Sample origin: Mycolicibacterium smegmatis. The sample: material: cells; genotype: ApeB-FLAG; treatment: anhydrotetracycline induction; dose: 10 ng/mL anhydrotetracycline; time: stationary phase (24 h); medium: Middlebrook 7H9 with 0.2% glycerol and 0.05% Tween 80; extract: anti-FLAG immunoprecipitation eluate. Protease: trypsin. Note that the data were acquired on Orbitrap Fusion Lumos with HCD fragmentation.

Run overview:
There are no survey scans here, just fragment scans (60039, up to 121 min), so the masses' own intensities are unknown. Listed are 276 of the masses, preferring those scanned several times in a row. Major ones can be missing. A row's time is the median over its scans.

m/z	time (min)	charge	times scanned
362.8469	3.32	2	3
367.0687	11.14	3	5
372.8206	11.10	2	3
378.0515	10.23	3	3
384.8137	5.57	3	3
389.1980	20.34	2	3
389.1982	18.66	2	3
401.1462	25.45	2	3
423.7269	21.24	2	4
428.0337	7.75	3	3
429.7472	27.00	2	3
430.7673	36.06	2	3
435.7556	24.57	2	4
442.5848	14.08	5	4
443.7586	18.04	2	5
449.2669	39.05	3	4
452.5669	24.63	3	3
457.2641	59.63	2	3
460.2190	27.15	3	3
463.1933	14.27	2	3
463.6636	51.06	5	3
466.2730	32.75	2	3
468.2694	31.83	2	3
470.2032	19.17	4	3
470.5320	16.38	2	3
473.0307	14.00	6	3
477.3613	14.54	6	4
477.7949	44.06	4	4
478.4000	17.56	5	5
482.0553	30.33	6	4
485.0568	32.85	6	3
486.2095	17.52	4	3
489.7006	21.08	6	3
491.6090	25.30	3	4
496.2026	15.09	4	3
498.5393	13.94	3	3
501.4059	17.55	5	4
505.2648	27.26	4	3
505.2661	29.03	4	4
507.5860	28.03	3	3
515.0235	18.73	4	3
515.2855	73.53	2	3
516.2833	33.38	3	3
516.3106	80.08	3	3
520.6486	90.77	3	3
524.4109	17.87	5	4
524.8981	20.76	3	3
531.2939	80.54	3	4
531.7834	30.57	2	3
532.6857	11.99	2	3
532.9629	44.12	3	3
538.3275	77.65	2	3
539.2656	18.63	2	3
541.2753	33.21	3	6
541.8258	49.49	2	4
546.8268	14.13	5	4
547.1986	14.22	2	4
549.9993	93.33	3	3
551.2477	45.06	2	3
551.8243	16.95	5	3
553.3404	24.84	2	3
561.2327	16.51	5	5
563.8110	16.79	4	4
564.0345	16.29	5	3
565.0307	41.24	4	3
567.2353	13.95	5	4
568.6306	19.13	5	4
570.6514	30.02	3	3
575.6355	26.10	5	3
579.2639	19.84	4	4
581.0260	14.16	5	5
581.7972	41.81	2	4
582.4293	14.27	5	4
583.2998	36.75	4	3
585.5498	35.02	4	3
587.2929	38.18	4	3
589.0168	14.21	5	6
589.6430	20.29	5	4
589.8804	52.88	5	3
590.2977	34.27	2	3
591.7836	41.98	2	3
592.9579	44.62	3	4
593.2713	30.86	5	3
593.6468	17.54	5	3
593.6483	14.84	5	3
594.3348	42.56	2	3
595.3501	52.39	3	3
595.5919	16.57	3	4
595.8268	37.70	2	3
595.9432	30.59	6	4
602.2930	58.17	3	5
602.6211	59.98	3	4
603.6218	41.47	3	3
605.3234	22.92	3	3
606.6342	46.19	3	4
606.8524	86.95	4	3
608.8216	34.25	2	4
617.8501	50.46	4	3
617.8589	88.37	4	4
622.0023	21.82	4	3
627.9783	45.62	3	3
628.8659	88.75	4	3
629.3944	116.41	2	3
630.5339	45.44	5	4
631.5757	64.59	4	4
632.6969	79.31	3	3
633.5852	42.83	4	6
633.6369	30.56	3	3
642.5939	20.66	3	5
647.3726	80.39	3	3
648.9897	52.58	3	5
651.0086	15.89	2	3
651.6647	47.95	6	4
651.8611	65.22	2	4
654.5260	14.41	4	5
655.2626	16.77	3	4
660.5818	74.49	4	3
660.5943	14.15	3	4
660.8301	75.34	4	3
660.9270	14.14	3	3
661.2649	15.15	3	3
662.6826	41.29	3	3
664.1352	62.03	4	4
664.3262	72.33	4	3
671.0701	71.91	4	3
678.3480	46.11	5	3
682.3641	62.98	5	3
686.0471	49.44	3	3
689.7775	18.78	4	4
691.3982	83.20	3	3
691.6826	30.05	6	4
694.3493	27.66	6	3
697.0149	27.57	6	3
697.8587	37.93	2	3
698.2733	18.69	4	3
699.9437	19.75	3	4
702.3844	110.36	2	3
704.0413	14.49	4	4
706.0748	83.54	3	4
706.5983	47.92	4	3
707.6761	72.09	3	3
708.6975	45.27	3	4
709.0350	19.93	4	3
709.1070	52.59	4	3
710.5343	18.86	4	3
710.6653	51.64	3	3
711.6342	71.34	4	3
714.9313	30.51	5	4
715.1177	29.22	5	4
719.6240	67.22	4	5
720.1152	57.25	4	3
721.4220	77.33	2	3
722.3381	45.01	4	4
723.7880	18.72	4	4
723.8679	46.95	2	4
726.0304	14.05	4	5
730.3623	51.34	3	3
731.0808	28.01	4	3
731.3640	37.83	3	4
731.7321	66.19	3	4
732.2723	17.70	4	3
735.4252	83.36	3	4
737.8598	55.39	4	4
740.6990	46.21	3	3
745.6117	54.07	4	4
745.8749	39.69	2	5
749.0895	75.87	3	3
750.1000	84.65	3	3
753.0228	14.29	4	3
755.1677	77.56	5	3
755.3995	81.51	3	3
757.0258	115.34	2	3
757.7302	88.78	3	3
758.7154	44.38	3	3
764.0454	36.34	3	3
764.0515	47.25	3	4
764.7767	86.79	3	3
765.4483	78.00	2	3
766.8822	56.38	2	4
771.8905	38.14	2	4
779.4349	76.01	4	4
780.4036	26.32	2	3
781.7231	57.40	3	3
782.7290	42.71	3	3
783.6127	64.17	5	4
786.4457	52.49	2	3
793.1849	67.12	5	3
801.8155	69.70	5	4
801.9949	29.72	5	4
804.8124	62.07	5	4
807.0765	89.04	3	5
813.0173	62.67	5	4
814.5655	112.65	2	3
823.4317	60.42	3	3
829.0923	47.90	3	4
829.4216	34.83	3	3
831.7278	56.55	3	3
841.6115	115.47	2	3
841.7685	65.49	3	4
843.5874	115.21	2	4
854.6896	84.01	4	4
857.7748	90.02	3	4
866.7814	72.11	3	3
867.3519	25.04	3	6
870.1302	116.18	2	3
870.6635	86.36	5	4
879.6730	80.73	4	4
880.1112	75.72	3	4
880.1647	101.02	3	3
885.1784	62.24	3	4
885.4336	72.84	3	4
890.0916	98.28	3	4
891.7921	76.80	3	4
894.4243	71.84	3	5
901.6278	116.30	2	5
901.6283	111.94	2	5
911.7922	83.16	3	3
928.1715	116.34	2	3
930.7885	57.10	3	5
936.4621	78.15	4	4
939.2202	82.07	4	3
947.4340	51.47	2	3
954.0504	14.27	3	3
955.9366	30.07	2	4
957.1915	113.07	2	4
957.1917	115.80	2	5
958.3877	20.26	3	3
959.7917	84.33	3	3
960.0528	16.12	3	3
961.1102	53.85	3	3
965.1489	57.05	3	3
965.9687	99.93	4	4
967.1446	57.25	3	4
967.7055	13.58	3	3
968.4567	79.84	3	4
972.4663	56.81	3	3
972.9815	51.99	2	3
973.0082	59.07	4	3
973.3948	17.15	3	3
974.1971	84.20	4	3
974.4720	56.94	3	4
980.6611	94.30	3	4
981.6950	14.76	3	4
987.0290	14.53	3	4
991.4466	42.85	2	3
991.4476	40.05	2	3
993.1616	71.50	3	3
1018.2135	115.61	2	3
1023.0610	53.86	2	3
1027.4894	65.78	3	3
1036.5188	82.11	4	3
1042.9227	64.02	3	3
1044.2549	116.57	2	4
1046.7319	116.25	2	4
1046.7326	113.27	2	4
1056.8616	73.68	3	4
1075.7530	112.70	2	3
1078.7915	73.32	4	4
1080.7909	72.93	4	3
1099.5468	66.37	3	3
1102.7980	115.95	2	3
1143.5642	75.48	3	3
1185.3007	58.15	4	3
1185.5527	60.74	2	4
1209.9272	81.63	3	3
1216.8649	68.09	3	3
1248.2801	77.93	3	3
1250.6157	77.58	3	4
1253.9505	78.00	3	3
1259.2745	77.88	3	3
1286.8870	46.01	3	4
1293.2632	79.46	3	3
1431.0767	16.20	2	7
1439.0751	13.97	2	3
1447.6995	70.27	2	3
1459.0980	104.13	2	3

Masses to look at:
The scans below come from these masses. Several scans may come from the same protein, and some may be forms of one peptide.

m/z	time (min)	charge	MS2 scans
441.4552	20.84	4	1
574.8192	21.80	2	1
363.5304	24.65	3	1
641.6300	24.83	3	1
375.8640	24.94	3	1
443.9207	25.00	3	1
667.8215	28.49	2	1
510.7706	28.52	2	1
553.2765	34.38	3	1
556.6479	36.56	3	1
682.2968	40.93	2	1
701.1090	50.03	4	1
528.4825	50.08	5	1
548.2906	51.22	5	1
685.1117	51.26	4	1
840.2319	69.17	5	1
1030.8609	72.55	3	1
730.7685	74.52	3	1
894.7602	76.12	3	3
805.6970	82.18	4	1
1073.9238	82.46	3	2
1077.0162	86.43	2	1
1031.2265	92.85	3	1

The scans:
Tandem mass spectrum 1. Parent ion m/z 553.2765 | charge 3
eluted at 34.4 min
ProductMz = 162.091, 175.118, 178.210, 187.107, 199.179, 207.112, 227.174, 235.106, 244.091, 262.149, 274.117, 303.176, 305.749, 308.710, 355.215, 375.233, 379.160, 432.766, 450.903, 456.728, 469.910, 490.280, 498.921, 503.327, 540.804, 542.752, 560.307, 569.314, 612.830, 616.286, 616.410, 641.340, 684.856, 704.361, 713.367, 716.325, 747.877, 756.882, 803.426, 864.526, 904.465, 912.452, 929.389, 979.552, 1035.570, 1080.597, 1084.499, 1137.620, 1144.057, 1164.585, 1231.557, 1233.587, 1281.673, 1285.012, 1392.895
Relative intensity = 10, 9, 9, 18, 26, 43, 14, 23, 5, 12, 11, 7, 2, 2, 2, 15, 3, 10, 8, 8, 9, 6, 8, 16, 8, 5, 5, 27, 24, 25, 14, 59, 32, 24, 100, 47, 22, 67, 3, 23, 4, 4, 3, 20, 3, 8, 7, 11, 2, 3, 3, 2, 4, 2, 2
Peptide: ILAEFGDHLTEEQR
Confidence in the match: 0.90
Matched peaks: 175.118 -> y1; 199.179 -> a2; 227.174 -> b2; 303.176 -> y2; 456.728 -> y7^2; 542.752 -> y9^2; 616.286 -> y10^2; 716.325 -> y12^2; 912.452 -> y7; 1084.499 -> y9; 1231.557 -> y10

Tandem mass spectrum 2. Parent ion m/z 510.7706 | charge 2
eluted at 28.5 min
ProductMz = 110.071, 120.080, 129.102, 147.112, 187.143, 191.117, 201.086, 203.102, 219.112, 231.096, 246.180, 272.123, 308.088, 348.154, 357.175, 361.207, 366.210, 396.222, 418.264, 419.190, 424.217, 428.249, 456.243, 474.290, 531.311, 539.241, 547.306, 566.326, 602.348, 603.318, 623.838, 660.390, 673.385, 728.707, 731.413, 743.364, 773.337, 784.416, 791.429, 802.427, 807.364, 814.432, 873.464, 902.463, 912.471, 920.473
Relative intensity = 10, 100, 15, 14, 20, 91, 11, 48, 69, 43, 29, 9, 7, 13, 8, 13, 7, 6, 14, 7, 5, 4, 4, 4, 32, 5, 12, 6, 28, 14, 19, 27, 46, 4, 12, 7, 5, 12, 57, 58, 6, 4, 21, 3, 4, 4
Peptide: FAEAAGIDVK
Confidence in the match: 0.99
Matched peaks: 120.080 -> imm(F); 129.102 -> y1-H2O; 147.112 -> y1; 191.117 -> a2; 201.086 -> internal AE; 219.112 -> b2; 246.180 -> y2; 272.123 -> internal AEA; 348.154 -> b3; 357.175 -> internal AGID; 361.207 -> y3; 419.190 -> b4; 474.290 -> y4; 531.311 -> y5; 602.348 -> y6; 673.385 -> y7; 784.416 -> y8-H2O; 802.427 -> y8; 873.464 -> y9
Further peaks fit a co-eluting peptide: TEMLETGLK (2+), giving 231.096 -> b2; 418.264 -> y4; 547.306 -> y5; 660.390 -> y6; 791.429 -> y7; 920.473 -> y8

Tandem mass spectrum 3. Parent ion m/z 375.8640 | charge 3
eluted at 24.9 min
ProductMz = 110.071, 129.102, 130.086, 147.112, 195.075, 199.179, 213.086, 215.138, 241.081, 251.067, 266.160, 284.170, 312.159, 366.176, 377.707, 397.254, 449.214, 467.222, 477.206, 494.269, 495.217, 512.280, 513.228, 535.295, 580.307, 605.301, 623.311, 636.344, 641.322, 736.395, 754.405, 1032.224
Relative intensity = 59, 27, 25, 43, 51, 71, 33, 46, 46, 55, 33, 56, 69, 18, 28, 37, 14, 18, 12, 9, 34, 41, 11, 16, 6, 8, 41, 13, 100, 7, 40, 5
Peptide: EEIIEDLHK
Confidence in the match: 0.99
Matched peaks: 110.071 -> imm(H); 129.102 -> y1-H2O; 130.086 -> y1-NH3; 147.112 -> y1; 241.081 -> b2-H2O; 266.160 -> y2-H2O; 284.170 -> y2; 312.159 -> y5-H2O^2; 366.176 -> internal DLH; 377.707 -> y6^2; 397.254 -> y3; 494.269 -> y4-H2O; 495.217 -> internal EDLH; 512.280 -> y4; 623.311 -> y5-H2O; 641.322 -> y5; 736.395 -> y6-H2O; 754.405 -> y6

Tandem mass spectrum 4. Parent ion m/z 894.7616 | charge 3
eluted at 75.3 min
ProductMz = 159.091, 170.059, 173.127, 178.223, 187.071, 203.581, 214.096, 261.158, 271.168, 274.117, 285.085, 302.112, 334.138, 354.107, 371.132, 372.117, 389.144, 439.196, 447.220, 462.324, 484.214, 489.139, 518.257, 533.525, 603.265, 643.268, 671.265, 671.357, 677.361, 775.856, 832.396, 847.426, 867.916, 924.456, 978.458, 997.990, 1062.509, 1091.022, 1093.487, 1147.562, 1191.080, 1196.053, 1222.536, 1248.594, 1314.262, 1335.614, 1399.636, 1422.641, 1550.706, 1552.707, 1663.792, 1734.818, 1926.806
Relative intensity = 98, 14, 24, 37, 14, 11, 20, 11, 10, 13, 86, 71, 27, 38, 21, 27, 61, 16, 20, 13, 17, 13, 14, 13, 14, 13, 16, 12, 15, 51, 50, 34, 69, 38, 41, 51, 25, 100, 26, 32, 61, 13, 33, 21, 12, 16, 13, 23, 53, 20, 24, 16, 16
Peptide: WDSLGEFLALGASLEDMGNKTGNEK
Confidence in the match: 0.99
Matched peaks: 159.091 -> imm(W); 187.071 -> internal GE; 261.158 -> internal FL; 274.117 -> a2; 302.112 -> b2; 334.138 -> internal GEF; 371.132 -> b3-H2O; 389.144 -> b3; 447.220 -> y4; 484.214 -> b4-H2O; 775.856 -> y15^2; 832.396 -> y16^2; 847.426 -> y8; 867.916 -> y17^2; 924.456 -> y18^2; 978.458 -> y9; 997.990 -> y19^2; 1062.509 -> y20^2; 1091.022 -> y21^2; 1093.487 -> y10; 1147.562 -> y22^2; 1191.080 -> y23^2; 1222.536 -> y11; 1248.594 -> y24^2; 1335.614 -> y12; 1422.641 -> y13; 1550.706 -> y15; 1663.792 -> y16; 1734.818 -> y17

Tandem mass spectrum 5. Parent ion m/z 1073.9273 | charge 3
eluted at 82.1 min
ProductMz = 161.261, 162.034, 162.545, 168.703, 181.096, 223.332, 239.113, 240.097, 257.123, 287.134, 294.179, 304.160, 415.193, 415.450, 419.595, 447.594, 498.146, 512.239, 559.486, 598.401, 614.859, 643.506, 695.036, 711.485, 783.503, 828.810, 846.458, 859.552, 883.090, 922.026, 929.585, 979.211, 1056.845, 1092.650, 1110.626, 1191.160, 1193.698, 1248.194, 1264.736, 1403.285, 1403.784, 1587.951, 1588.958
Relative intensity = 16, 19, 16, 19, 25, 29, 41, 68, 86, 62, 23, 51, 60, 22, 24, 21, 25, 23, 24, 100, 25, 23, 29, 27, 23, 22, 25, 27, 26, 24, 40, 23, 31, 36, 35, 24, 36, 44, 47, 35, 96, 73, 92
Peptide: SAQQPTIIYTLTDEAPLLATYAFLPVVRK
Confidence in the match: 0.90
Matched peaks: 287.134 -> b3; 415.193 -> b4; 512.239 -> b5; 598.401 -> y5; 711.485 -> y6; 929.585 -> y8; 1092.650 -> y9; 1191.160 -> y21^2; 1193.698 -> y10; 1264.736 -> y11; 1403.285 -> y25^2; 1403.784 -> y25^2+i; 1587.951 -> y14; 1588.958 -> y14+i

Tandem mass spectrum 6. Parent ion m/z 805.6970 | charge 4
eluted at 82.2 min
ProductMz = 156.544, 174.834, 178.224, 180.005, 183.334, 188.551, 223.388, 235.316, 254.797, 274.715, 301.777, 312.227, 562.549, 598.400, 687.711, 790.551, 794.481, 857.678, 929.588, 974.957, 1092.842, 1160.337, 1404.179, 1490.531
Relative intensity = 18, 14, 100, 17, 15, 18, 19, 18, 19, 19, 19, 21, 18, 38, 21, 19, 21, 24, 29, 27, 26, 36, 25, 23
Peptide: SAQQPTIIYTLTDEAPLLATYAFLPVVRK
Confidence in the match: 0.60
Matched peaks: 598.400 -> y5; 794.481 -> y14^2; 929.588 -> y8

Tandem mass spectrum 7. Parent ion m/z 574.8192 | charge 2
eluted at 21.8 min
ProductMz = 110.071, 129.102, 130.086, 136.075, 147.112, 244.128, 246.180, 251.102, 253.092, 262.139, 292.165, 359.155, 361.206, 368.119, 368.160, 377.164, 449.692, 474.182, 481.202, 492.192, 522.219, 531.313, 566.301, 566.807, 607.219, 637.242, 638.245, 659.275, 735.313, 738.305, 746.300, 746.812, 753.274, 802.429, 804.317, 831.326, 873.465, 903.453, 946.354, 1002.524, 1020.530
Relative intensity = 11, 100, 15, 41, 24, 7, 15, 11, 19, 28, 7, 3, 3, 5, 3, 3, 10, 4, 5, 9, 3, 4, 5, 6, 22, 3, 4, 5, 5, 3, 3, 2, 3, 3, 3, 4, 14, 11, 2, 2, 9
Relative to scan 2, the neutral mass is about 128.10 Da heavier. The peaks in common include scan 2's y1, y2, y3, y5, y8 and y9.
Peptide: KFAEAAGIDVK
Confidence in the match: 0.99
Matched peaks: 129.102 -> y1-H2O; 130.086 -> y1-NH3; 147.112 -> y1; 246.180 -> y2; 361.206 -> y3; 531.313 -> y5; 566.301 -> p-NH3^2; 566.807 -> p-NH3^2+i; 802.429 -> y8; 873.465 -> y9; 903.453 -> b9; 1002.524 -> b10; 1020.530 -> y10

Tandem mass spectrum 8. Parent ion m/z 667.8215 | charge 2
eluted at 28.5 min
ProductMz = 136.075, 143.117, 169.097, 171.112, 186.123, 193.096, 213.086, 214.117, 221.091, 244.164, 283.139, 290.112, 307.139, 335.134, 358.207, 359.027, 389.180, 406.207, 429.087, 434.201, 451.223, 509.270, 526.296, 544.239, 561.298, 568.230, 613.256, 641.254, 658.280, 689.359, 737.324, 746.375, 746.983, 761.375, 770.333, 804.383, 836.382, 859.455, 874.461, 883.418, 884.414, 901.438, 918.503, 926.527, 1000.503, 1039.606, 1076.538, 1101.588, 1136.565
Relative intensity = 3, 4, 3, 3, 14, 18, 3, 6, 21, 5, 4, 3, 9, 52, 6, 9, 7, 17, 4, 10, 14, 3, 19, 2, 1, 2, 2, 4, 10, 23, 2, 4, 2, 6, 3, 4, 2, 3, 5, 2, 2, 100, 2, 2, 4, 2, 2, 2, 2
Peptide: GYNVPDYPANPK
Confidence in the match: 0.99
Matched peaks: 136.075 -> imm(Y); 169.097 -> internal PA; 186.123 -> internal NV-CO; 193.096 -> a2; 213.086 -> internal PD; 214.117 -> internal NV; 221.091 -> b2; 244.164 -> y2; 283.139 -> internal PAN; 307.139 -> a3; 335.134 -> b3; 358.207 -> y3; 406.207 -> a4; 434.201 -> b4; 451.223 -> y8^2; 509.270 -> y5-NH3; 526.296 -> y5; 544.239 -> internal PDYPA; 658.280 -> internal PDYPAN; 689.359 -> y6; 804.383 -> y7; 884.414 -> y8-NH3; 901.438 -> y8; 1000.503 -> y9

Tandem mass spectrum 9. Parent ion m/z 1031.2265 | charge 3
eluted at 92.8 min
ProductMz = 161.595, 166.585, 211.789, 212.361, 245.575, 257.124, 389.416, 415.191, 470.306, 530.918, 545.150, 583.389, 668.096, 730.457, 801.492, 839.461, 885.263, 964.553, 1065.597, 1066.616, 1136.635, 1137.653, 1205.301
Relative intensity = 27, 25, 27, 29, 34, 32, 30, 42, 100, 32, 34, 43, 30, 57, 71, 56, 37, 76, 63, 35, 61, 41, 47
Against scan 5, this peptide measures about 128.10 Da lighter. The peaks in common include that scan's b4. Shifted by that mass: scan 5's y5 to 470.306 (y4 here), y6 to 583.389 (y5 here), y8 to 801.492 (y7 here), y9 to 964.553 (y8 here), y10 to 1065.597 (y9 here).
Peptide: SAQQPTIIYTLTDEAPLLATYAFLPVVR
Confidence in the match: 0.90
Matched peaks: 257.124 -> internal QQ; 415.191 -> b4; 470.306 -> y4; 583.389 -> y5; 730.457 -> y6; 801.492 -> y7; 839.461 -> b8; 964.553 -> y8; 1065.597 -> y9; 1136.635 -> y10

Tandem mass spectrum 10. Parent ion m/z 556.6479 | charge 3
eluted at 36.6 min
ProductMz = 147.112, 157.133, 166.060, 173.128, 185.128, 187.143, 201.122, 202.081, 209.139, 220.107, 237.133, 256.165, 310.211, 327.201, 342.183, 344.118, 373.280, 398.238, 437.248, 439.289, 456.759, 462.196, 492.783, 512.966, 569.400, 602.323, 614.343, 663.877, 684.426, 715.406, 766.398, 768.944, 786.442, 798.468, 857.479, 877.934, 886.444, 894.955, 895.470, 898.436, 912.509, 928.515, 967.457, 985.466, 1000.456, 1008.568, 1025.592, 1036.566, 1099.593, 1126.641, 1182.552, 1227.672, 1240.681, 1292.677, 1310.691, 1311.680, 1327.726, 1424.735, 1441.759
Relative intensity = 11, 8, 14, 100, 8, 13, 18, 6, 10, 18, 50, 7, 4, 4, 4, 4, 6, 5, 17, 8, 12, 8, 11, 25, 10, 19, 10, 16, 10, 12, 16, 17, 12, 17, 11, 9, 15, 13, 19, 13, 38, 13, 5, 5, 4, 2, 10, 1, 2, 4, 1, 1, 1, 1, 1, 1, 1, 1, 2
Peptide: MPIVKDAPIRDWVK
Confidence in the match: 0.90
Matched peaks: 147.112 -> y1; 342.183 -> b3; 492.783 -> y8^2; 512.966 -> y13^3; 614.343 -> y10^2; 663.877 -> y11^2; 768.944 -> y13^2; 1099.593 -> y9; 1227.672 -> y10

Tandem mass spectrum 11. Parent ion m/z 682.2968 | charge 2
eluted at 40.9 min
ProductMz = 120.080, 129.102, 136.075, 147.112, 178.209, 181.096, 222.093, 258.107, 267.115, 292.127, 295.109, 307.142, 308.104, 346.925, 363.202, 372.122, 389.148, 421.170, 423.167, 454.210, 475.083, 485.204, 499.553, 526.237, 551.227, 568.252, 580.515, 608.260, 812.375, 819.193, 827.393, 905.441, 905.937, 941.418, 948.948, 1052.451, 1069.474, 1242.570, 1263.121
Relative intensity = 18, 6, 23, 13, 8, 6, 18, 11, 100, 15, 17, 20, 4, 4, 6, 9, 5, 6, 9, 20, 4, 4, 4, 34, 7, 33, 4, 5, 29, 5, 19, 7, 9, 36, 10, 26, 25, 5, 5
Peptide: MYQEMINFC(+57.02)K
Confidence in the match: 0.99
Matched peaks: 120.080 -> imm(F); 129.102 -> y1-H2O; 136.075 -> imm(Y); 147.112 -> y1; 258.107 -> internal QE; 267.115 -> a2; 292.127 -> internal YQ; 295.109 -> b2; 307.142 -> y2; 308.104 -> internal FC(+57.02); 389.148 -> internal QEM; 421.170 -> internal YQE; 423.167 -> b3; 454.210 -> y3; 526.237 -> y8-H2O^2; 551.227 -> y4-NH3; 568.252 -> y4; 608.260 -> y9-NH3^2; 812.375 -> y6; 941.418 -> y7; 1052.451 -> y8-NH3; 1069.474 -> y8

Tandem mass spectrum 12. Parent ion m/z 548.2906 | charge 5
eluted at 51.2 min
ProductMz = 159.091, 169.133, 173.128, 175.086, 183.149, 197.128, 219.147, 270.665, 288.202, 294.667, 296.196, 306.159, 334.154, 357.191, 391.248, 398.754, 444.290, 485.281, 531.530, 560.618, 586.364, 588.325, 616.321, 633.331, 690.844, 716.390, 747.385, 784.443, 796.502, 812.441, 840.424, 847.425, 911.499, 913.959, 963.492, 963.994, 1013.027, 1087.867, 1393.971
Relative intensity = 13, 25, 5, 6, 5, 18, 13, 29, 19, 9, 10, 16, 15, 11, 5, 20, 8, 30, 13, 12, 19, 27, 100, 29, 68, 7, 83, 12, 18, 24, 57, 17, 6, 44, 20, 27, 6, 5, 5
Peptide: ARLSGMPVVFWLDTERPHEVELR
Confidence in the match: 0.90
Matched peaks: 159.091 -> imm(W); 169.133 -> internal PV-CO; 197.128 -> internal PV; 288.202 -> y2; 296.196 -> internal PVV; 306.159 -> internal FW-CO; 334.154 -> internal FW; 357.191 -> b7^2; 485.281 -> b5; 560.618 -> y13^3; 588.325 -> a6; 616.321 -> b6; 633.331 -> y10^2; 690.844 -> y11^2; 747.385 -> y12^2; 784.443 -> a8; 812.441 -> b8; 840.424 -> y13^2; 913.959 -> y14^2; 963.492 -> y15^2; 963.994 -> y15^2+i; 1013.027 -> y16^2

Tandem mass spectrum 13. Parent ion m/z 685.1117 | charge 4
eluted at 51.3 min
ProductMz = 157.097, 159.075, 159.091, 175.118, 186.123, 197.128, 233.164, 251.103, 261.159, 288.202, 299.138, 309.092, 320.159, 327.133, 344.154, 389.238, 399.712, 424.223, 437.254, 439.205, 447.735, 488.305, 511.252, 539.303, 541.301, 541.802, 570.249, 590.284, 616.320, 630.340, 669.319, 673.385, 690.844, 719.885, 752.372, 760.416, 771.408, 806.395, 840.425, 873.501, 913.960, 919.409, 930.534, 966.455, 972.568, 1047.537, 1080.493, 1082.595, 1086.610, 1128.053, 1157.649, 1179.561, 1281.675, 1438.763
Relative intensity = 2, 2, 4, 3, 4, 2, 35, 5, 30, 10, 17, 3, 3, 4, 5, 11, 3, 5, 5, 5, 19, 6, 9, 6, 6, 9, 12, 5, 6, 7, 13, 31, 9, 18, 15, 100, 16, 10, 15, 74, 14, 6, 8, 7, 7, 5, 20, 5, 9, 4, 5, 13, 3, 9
The same neutral mass as scan 12, in a different charge state and at about the same time. Recurring here: that scan's b6, y2, y11^2, y13^2 and y14^2.
Peptide: ARLSGMPVVFWLDTERPHEVELR
Confidence in the match: 0.90
Matched peaks: 159.091 -> imm(W); 175.118 -> y1; 288.202 -> y2; 616.320 -> b6; 690.844 -> y11^2; 840.425 -> y13^2; 913.960 -> y14^2
Further peaks fit a co-eluting peptide: IFYSPETGANVISGQVLEK (3+), giving 261.159 -> b2; 389.238 -> y3; 424.223 -> b3; 488.305 -> y4; 511.252 -> b4; 673.385 -> y6; 760.416 -> y7; 873.501 -> y8; 966.455 -> b9; 972.568 -> y9; 1080.493 -> b10; 1086.610 -> y10; 1157.649 -> y11; 1179.561 -> b11

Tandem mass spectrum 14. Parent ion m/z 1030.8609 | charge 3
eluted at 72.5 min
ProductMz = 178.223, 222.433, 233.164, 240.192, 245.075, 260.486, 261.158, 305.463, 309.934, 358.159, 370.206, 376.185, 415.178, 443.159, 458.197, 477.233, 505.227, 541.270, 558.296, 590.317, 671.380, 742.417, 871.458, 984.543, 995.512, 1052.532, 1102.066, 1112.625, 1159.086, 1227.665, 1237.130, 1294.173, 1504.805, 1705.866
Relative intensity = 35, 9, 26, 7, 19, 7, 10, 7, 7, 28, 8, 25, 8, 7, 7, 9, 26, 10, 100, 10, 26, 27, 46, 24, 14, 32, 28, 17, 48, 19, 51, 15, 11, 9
Peptide: LFDELGVNVNNGLSDLYDKIEALPASQR
Confidence in the match: 0.99
Matched peaks: 233.164 -> a2; 245.075 -> internal DE; 261.158 -> b2; 358.159 -> internal DEL; 370.206 -> internal GVNV; 376.185 -> b3; 415.178 -> internal DELG; 477.233 -> a4; 505.227 -> b4; 541.270 -> y5-NH3; 558.296 -> y5; 671.380 -> y6; 742.417 -> y7; 871.458 -> y8; 984.543 -> y9; 995.512 -> y18^2; 1052.532 -> y19^2; 1102.066 -> y20^2; 1159.086 -> y21^2; 1227.665 -> y11; 1237.130 -> y23^2; 1705.866 -> y15

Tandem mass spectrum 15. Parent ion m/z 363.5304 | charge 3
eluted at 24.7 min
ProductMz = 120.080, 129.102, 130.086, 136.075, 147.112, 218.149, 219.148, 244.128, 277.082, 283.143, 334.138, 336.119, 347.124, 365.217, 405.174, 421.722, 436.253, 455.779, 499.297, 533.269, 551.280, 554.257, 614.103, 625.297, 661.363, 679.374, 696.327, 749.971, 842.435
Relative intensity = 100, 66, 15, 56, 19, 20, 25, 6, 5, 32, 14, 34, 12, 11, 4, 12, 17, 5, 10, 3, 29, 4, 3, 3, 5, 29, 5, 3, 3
Peptide: VFYKDAFAK
Confidence in the match: 0.99
Matched peaks: 120.080 -> imm(F); 129.102 -> y1-H2O; 130.086 -> y1-NH3; 136.075 -> imm(Y); 147.112 -> y1; 218.149 -> y2; 219.148 -> a2; 244.128 -> internal KD; 334.138 -> internal DAF; 365.217 -> y3; 405.174 -> internal DAFA; 421.722 -> y7^2; 436.253 -> y4; 533.269 -> y5-H2O; 551.280 -> y5; 554.257 -> internal FYKD; 661.363 -> y6-H2O; 679.374 -> y6; 842.435 -> y7

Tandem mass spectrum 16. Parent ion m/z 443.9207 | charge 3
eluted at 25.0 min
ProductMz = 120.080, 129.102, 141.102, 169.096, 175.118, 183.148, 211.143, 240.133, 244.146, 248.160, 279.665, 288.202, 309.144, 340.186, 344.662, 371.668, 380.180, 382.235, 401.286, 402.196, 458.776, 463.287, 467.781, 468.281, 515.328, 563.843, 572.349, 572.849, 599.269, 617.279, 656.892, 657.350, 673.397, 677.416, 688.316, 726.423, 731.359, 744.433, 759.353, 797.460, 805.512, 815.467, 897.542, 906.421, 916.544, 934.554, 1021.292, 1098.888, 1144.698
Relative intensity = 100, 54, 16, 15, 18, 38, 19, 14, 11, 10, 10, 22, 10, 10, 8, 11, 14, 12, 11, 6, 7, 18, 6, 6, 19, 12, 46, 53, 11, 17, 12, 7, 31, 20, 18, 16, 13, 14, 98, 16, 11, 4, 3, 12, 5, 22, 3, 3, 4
Peptide: GKDTIAATGNILR
Confidence in the match: 0.99
Matched peaks: 169.096 -> b2-NH3; 175.118 -> y1; 288.202 -> y2; 401.286 -> y3; 402.196 -> b4; 515.328 -> y4; 572.349 -> y5; 657.350 -> b7; 673.397 -> y6; 726.423 -> y7-H2O; 744.433 -> y7; 797.460 -> y8-H2O; 815.467 -> y8

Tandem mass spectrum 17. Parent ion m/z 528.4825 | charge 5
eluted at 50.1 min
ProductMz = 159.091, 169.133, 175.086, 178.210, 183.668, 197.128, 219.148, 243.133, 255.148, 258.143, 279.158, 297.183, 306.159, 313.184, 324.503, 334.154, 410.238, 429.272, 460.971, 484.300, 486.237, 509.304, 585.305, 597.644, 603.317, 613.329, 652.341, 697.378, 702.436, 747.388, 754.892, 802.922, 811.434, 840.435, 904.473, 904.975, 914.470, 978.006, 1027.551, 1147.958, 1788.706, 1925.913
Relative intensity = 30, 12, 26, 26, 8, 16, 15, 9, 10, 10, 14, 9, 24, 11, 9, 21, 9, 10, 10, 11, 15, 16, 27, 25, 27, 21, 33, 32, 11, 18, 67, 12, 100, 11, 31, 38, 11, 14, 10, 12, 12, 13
Peptide: LSGMPVVFWLDTERPHEVELRK
Confidence in the match: 0.90
Matched peaks: 159.091 -> imm(W); 169.133 -> internal PV-CO; 197.128 -> internal PV; 243.133 -> internal EL; 258.143 -> b3; 306.159 -> internal FW-CO; 334.154 -> internal FW; 486.237 -> b5; 585.305 -> b6; 603.317 -> y14^3; 652.341 -> y15^3; 697.378 -> y11^2; 754.892 -> y12^2; 802.922 -> y13-NH3^2; 811.434 -> y13^2; 904.473 -> y14^2; 904.975 -> y14^2+i; 978.006 -> y15^2

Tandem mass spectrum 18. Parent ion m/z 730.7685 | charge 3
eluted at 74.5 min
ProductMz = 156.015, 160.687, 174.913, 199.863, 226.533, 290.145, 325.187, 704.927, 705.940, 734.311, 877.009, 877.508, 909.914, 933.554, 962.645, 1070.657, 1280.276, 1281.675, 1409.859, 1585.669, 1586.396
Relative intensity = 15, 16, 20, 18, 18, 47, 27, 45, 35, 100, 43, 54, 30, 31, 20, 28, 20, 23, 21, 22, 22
Peptide: LPNISASVPQLLAAIKELQGK
Confidence in the match: 0.60
Matched peaks: 325.187 -> b3; 704.927 -> y13^2; 877.009 -> y17^2; 877.508 -> y17^2+i; 933.554 -> y18^2; 1070.657 -> y10

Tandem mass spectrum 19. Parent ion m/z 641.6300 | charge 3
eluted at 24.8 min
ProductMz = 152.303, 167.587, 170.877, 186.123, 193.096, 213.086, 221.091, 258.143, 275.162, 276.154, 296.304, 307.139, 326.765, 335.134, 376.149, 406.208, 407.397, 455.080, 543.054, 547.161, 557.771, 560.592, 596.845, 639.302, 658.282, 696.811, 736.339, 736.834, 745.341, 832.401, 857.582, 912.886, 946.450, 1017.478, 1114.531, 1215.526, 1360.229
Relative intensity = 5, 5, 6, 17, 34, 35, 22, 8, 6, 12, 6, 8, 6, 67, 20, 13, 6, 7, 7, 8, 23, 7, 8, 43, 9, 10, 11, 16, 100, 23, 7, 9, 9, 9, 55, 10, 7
Compared with scan 8, the neutral mass is about 588.24 Da heavier. Shared peaks include scan 8's b2 and b3. Moved by the same mass, divided by the ion's charge: scan 8's y2 to 832.401 (y7 here), y3 to 946.450 (y8 here), y5 to 1114.531 (y10 here), y8^2 to 745.341 (y13^2 here).
Peptide: GYNVPDYPANPKTDDEK
Confidence in the match: 0.99
Matched peaks: 193.096 -> a2; 213.086 -> internal PD; 221.091 -> b2; 258.143 -> y2-H2O; 276.154 -> y2; 307.139 -> a3; 335.134 -> b3; 376.149 -> internal PDY; 557.771 -> y10^2; 639.302 -> y11^2; 658.282 -> internal PDYPAN; 696.811 -> y12^2; 736.339 -> y13-H2O^2; 736.834 -> y13-NH3^2; 745.341 -> y13^2; 832.401 -> y7; 946.450 -> y8; 1017.478 -> y9; 1114.531 -> y10

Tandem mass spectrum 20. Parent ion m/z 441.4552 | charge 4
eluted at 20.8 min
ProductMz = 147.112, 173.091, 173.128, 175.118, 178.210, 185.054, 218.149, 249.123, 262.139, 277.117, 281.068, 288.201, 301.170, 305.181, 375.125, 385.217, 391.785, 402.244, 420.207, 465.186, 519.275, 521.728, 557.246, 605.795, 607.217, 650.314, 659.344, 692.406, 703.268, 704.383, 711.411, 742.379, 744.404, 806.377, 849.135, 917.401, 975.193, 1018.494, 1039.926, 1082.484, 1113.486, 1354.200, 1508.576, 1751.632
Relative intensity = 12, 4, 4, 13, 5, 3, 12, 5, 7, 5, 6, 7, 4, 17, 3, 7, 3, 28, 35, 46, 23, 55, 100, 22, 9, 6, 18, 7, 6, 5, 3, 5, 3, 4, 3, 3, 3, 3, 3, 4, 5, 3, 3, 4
Peptide: C(+39.99)HEHRPELAMVDSAK
Confidence in the match: 0.75
Matched peaks: 147.112 -> y1; 218.149 -> y2; 281.068 -> b2; 305.181 -> y3; 420.207 -> y4; 465.186 -> b7^2; 519.275 -> y5; 521.728 -> b8^2; 557.246 -> b9^2; 650.314 -> y6; 703.268 -> b5; 1113.486 -> b9

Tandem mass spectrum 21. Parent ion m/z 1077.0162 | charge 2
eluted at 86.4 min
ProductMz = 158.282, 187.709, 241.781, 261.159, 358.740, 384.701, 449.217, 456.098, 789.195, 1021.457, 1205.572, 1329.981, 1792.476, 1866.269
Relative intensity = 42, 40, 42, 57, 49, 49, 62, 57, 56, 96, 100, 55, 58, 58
Compared with scan 4, this peptide measures about 529.25 Da lighter. Moved by the same mass: that scan's y9 to 449.217 (y4 here), y15 to 1021.457 (y10 here), y17 to 1205.572 (y12 here).
Peptide: WDSLGEFLALGASLEDMGNK
Confidence in the match: 0.60
Matched peaks: 261.159 -> y2; 449.217 -> y4; 1021.457 -> y10; 1205.572 -> y12

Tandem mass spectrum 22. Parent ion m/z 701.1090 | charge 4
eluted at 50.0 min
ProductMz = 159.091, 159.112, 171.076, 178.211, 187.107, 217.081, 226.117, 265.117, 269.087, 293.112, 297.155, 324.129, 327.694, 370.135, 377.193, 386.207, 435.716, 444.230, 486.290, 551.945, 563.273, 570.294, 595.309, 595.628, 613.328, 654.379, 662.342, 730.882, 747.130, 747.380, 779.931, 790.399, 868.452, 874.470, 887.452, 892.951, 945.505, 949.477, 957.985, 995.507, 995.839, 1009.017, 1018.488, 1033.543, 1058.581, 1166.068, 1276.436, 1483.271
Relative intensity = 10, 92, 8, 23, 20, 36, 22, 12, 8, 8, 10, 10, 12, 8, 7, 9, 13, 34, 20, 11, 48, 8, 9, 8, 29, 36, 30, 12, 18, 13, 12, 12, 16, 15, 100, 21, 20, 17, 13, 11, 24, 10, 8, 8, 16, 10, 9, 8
Peptide: EYLKDHDTEGLKIQIMPQVWAMR
Confidence in the match: 0.90
Matched peaks: 159.091 -> imm(W); 265.117 -> a2; 293.112 -> b2; 377.193 -> y3; 435.716 -> y7-NH3^2; 444.230 -> y7^2; 563.273 -> y4; 595.309 -> b15^3; 662.342 -> y5; 790.399 -> y6; 887.452 -> y7; 957.985 -> b16^2; 1018.488 -> y8

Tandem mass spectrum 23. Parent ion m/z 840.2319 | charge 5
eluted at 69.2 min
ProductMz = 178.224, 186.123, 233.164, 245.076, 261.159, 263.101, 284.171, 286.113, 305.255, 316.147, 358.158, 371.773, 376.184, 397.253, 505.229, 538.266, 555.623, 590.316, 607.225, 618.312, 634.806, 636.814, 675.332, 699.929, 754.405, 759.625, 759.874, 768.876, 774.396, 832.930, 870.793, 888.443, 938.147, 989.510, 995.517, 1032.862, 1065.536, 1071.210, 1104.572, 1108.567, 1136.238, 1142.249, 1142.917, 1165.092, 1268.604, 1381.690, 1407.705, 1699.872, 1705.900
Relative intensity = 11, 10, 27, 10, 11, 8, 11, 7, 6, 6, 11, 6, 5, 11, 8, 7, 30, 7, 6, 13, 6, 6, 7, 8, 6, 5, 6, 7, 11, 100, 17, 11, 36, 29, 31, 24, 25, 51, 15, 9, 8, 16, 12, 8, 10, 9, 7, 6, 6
Relative to scan 14, this peptide measures about 1106.56 Da heavier. Shared peaks include that scan's b2, b3 and b4.
Peptide: LFDELGVNVNNGLSDLYDKIEALPASQREEIIEDLHK
Confidence in the match: 0.90
Matched peaks: 233.164 -> a2; 245.076 -> internal DE; 261.159 -> b2; 263.101 -> internal FD; 284.171 -> y2; 286.113 -> internal NNG; 316.147 -> internal LSD; 358.158 -> internal DEL; 376.184 -> b3; 397.253 -> y3; 505.229 -> b4; 555.623 -> y14^3; 590.316 -> a5; 618.312 -> b5; 675.332 -> b6; 754.405 -> y6; 774.396 -> b7; 832.930 -> y14^2; 870.793 -> y22^3; 888.443 -> b8; 938.147 -> y24^3; 989.510 -> y17^2; 1032.862 -> y27^3

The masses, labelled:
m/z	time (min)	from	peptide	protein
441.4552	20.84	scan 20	C(+39.99)HEHRPELAMVDSAK (uncertain)	Isocitrate dehydrogenase [NADP] (A0QSZ3), if the peptide is right
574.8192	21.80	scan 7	KFAEAAGIDVK	Isocitrate dehydrogenase [NADP] (A0QSZ3)
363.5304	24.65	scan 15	VFYKDAFAK	Isocitrate dehydrogenase [NADP] (A0QSZ3)
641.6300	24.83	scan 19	GYNVPDYPANPKTDDEK	Isocitrate dehydrogenase [NADP] (A0QSZ3)
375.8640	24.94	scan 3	EEIIEDLHK	Isocitrate dehydrogenase [NADP] (A0QSZ3)
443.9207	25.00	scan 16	GKDTIAATGNILR	Isocitrate dehydrogenase [NADP] (A0QSZ3)
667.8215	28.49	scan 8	GYNVPDYPANPK	Isocitrate dehydrogenase [NADP] (A0QSZ3)
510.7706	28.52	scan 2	FAEAAGIDVK	Isocitrate dehydrogenase [NADP] (A0QSZ3)
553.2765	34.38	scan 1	ILAEFGDHLTEEQR	Isocitrate dehydrogenase [NADP] (A0QSZ3)
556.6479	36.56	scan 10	MPIVKDAPIRDWVK	Isocitrate dehydrogenase [NADP] (A0QSZ3)
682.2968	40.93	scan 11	MYQEMINFC(+57.02)K	Isocitrate dehydrogenase [NADP] (A0QSZ3)
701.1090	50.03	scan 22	EYLKDHDTEGLKIQIMPQVWAMR	Isocitrate dehydrogenase [NADP] (A0QSZ3)
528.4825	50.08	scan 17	LSGMPVVFWLDTERPHEVELRK	Isocitrate dehydrogenase [NADP] (A0QSZ3)
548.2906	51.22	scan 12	ARLSGMPVVFWLDTERPHEVELR	Isocitrate dehydrogenase [NADP] (A0QSZ3)
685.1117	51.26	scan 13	ARLSGMPVVFWLDTERPHEVELR	Isocitrate dehydrogenase [NADP] (A0QSZ3)
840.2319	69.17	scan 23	LFDELGVNVNNGLSDLYDKIEALPASQREEIIEDLHK	Isocitrate dehydrogenase [NADP] (A0QSZ3)
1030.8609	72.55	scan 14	LFDELGVNVNNGLSDLYDKIEALPASQR	Isocitrate dehydrogenase [NADP] (A0QSZ3)
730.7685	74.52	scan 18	LPNISASVPQLLAAIKELQGK (uncertain)	Isocitrate dehydrogenase [NADP] (A0QSZ3), if the peptide is right
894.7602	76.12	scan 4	WDSLGEFLALGASLEDMGNKTGNEK	Isocitrate dehydrogenase [NADP] (A0QSZ3)
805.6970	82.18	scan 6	SAQQPTIIYTLTDEAPLLATYAFLPVVRK (uncertain)	Isocitrate dehydrogenase [NADP] (A0QSZ3), if the peptide is right
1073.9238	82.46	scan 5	SAQQPTIIYTLTDEAPLLATYAFLPVVRK	Isocitrate dehydrogenase [NADP] (A0QSZ3)
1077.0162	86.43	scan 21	WDSLGEFLALGASLEDMGNK (uncertain)	Isocitrate dehydrogenase [NADP] (A0QSZ3), if the peptide is right
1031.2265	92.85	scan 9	SAQQPTIIYTLTDEAPLLATYAFLPVVR	Isocitrate dehydrogenase [NADP] (A0QSZ3)

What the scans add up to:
- Scans 1, 2, 3, 4, 5, 7, 8, 9, 10, 11, 12, 13, 14, 15, 16, 17, 19, 22 and 23: 18 peptides of Isocitrate dehydrogenase [NADP] (MSMEG_1654, A0QSZ3). These scans cover residues 2-40, 50-63, 106-122, 275-283, 287-323, 387-396, 461-474, 480-503, 507-529, 538-550 and 604-628 of its 743 residues. Scans 6, 18, 20 and 21 may belong here too.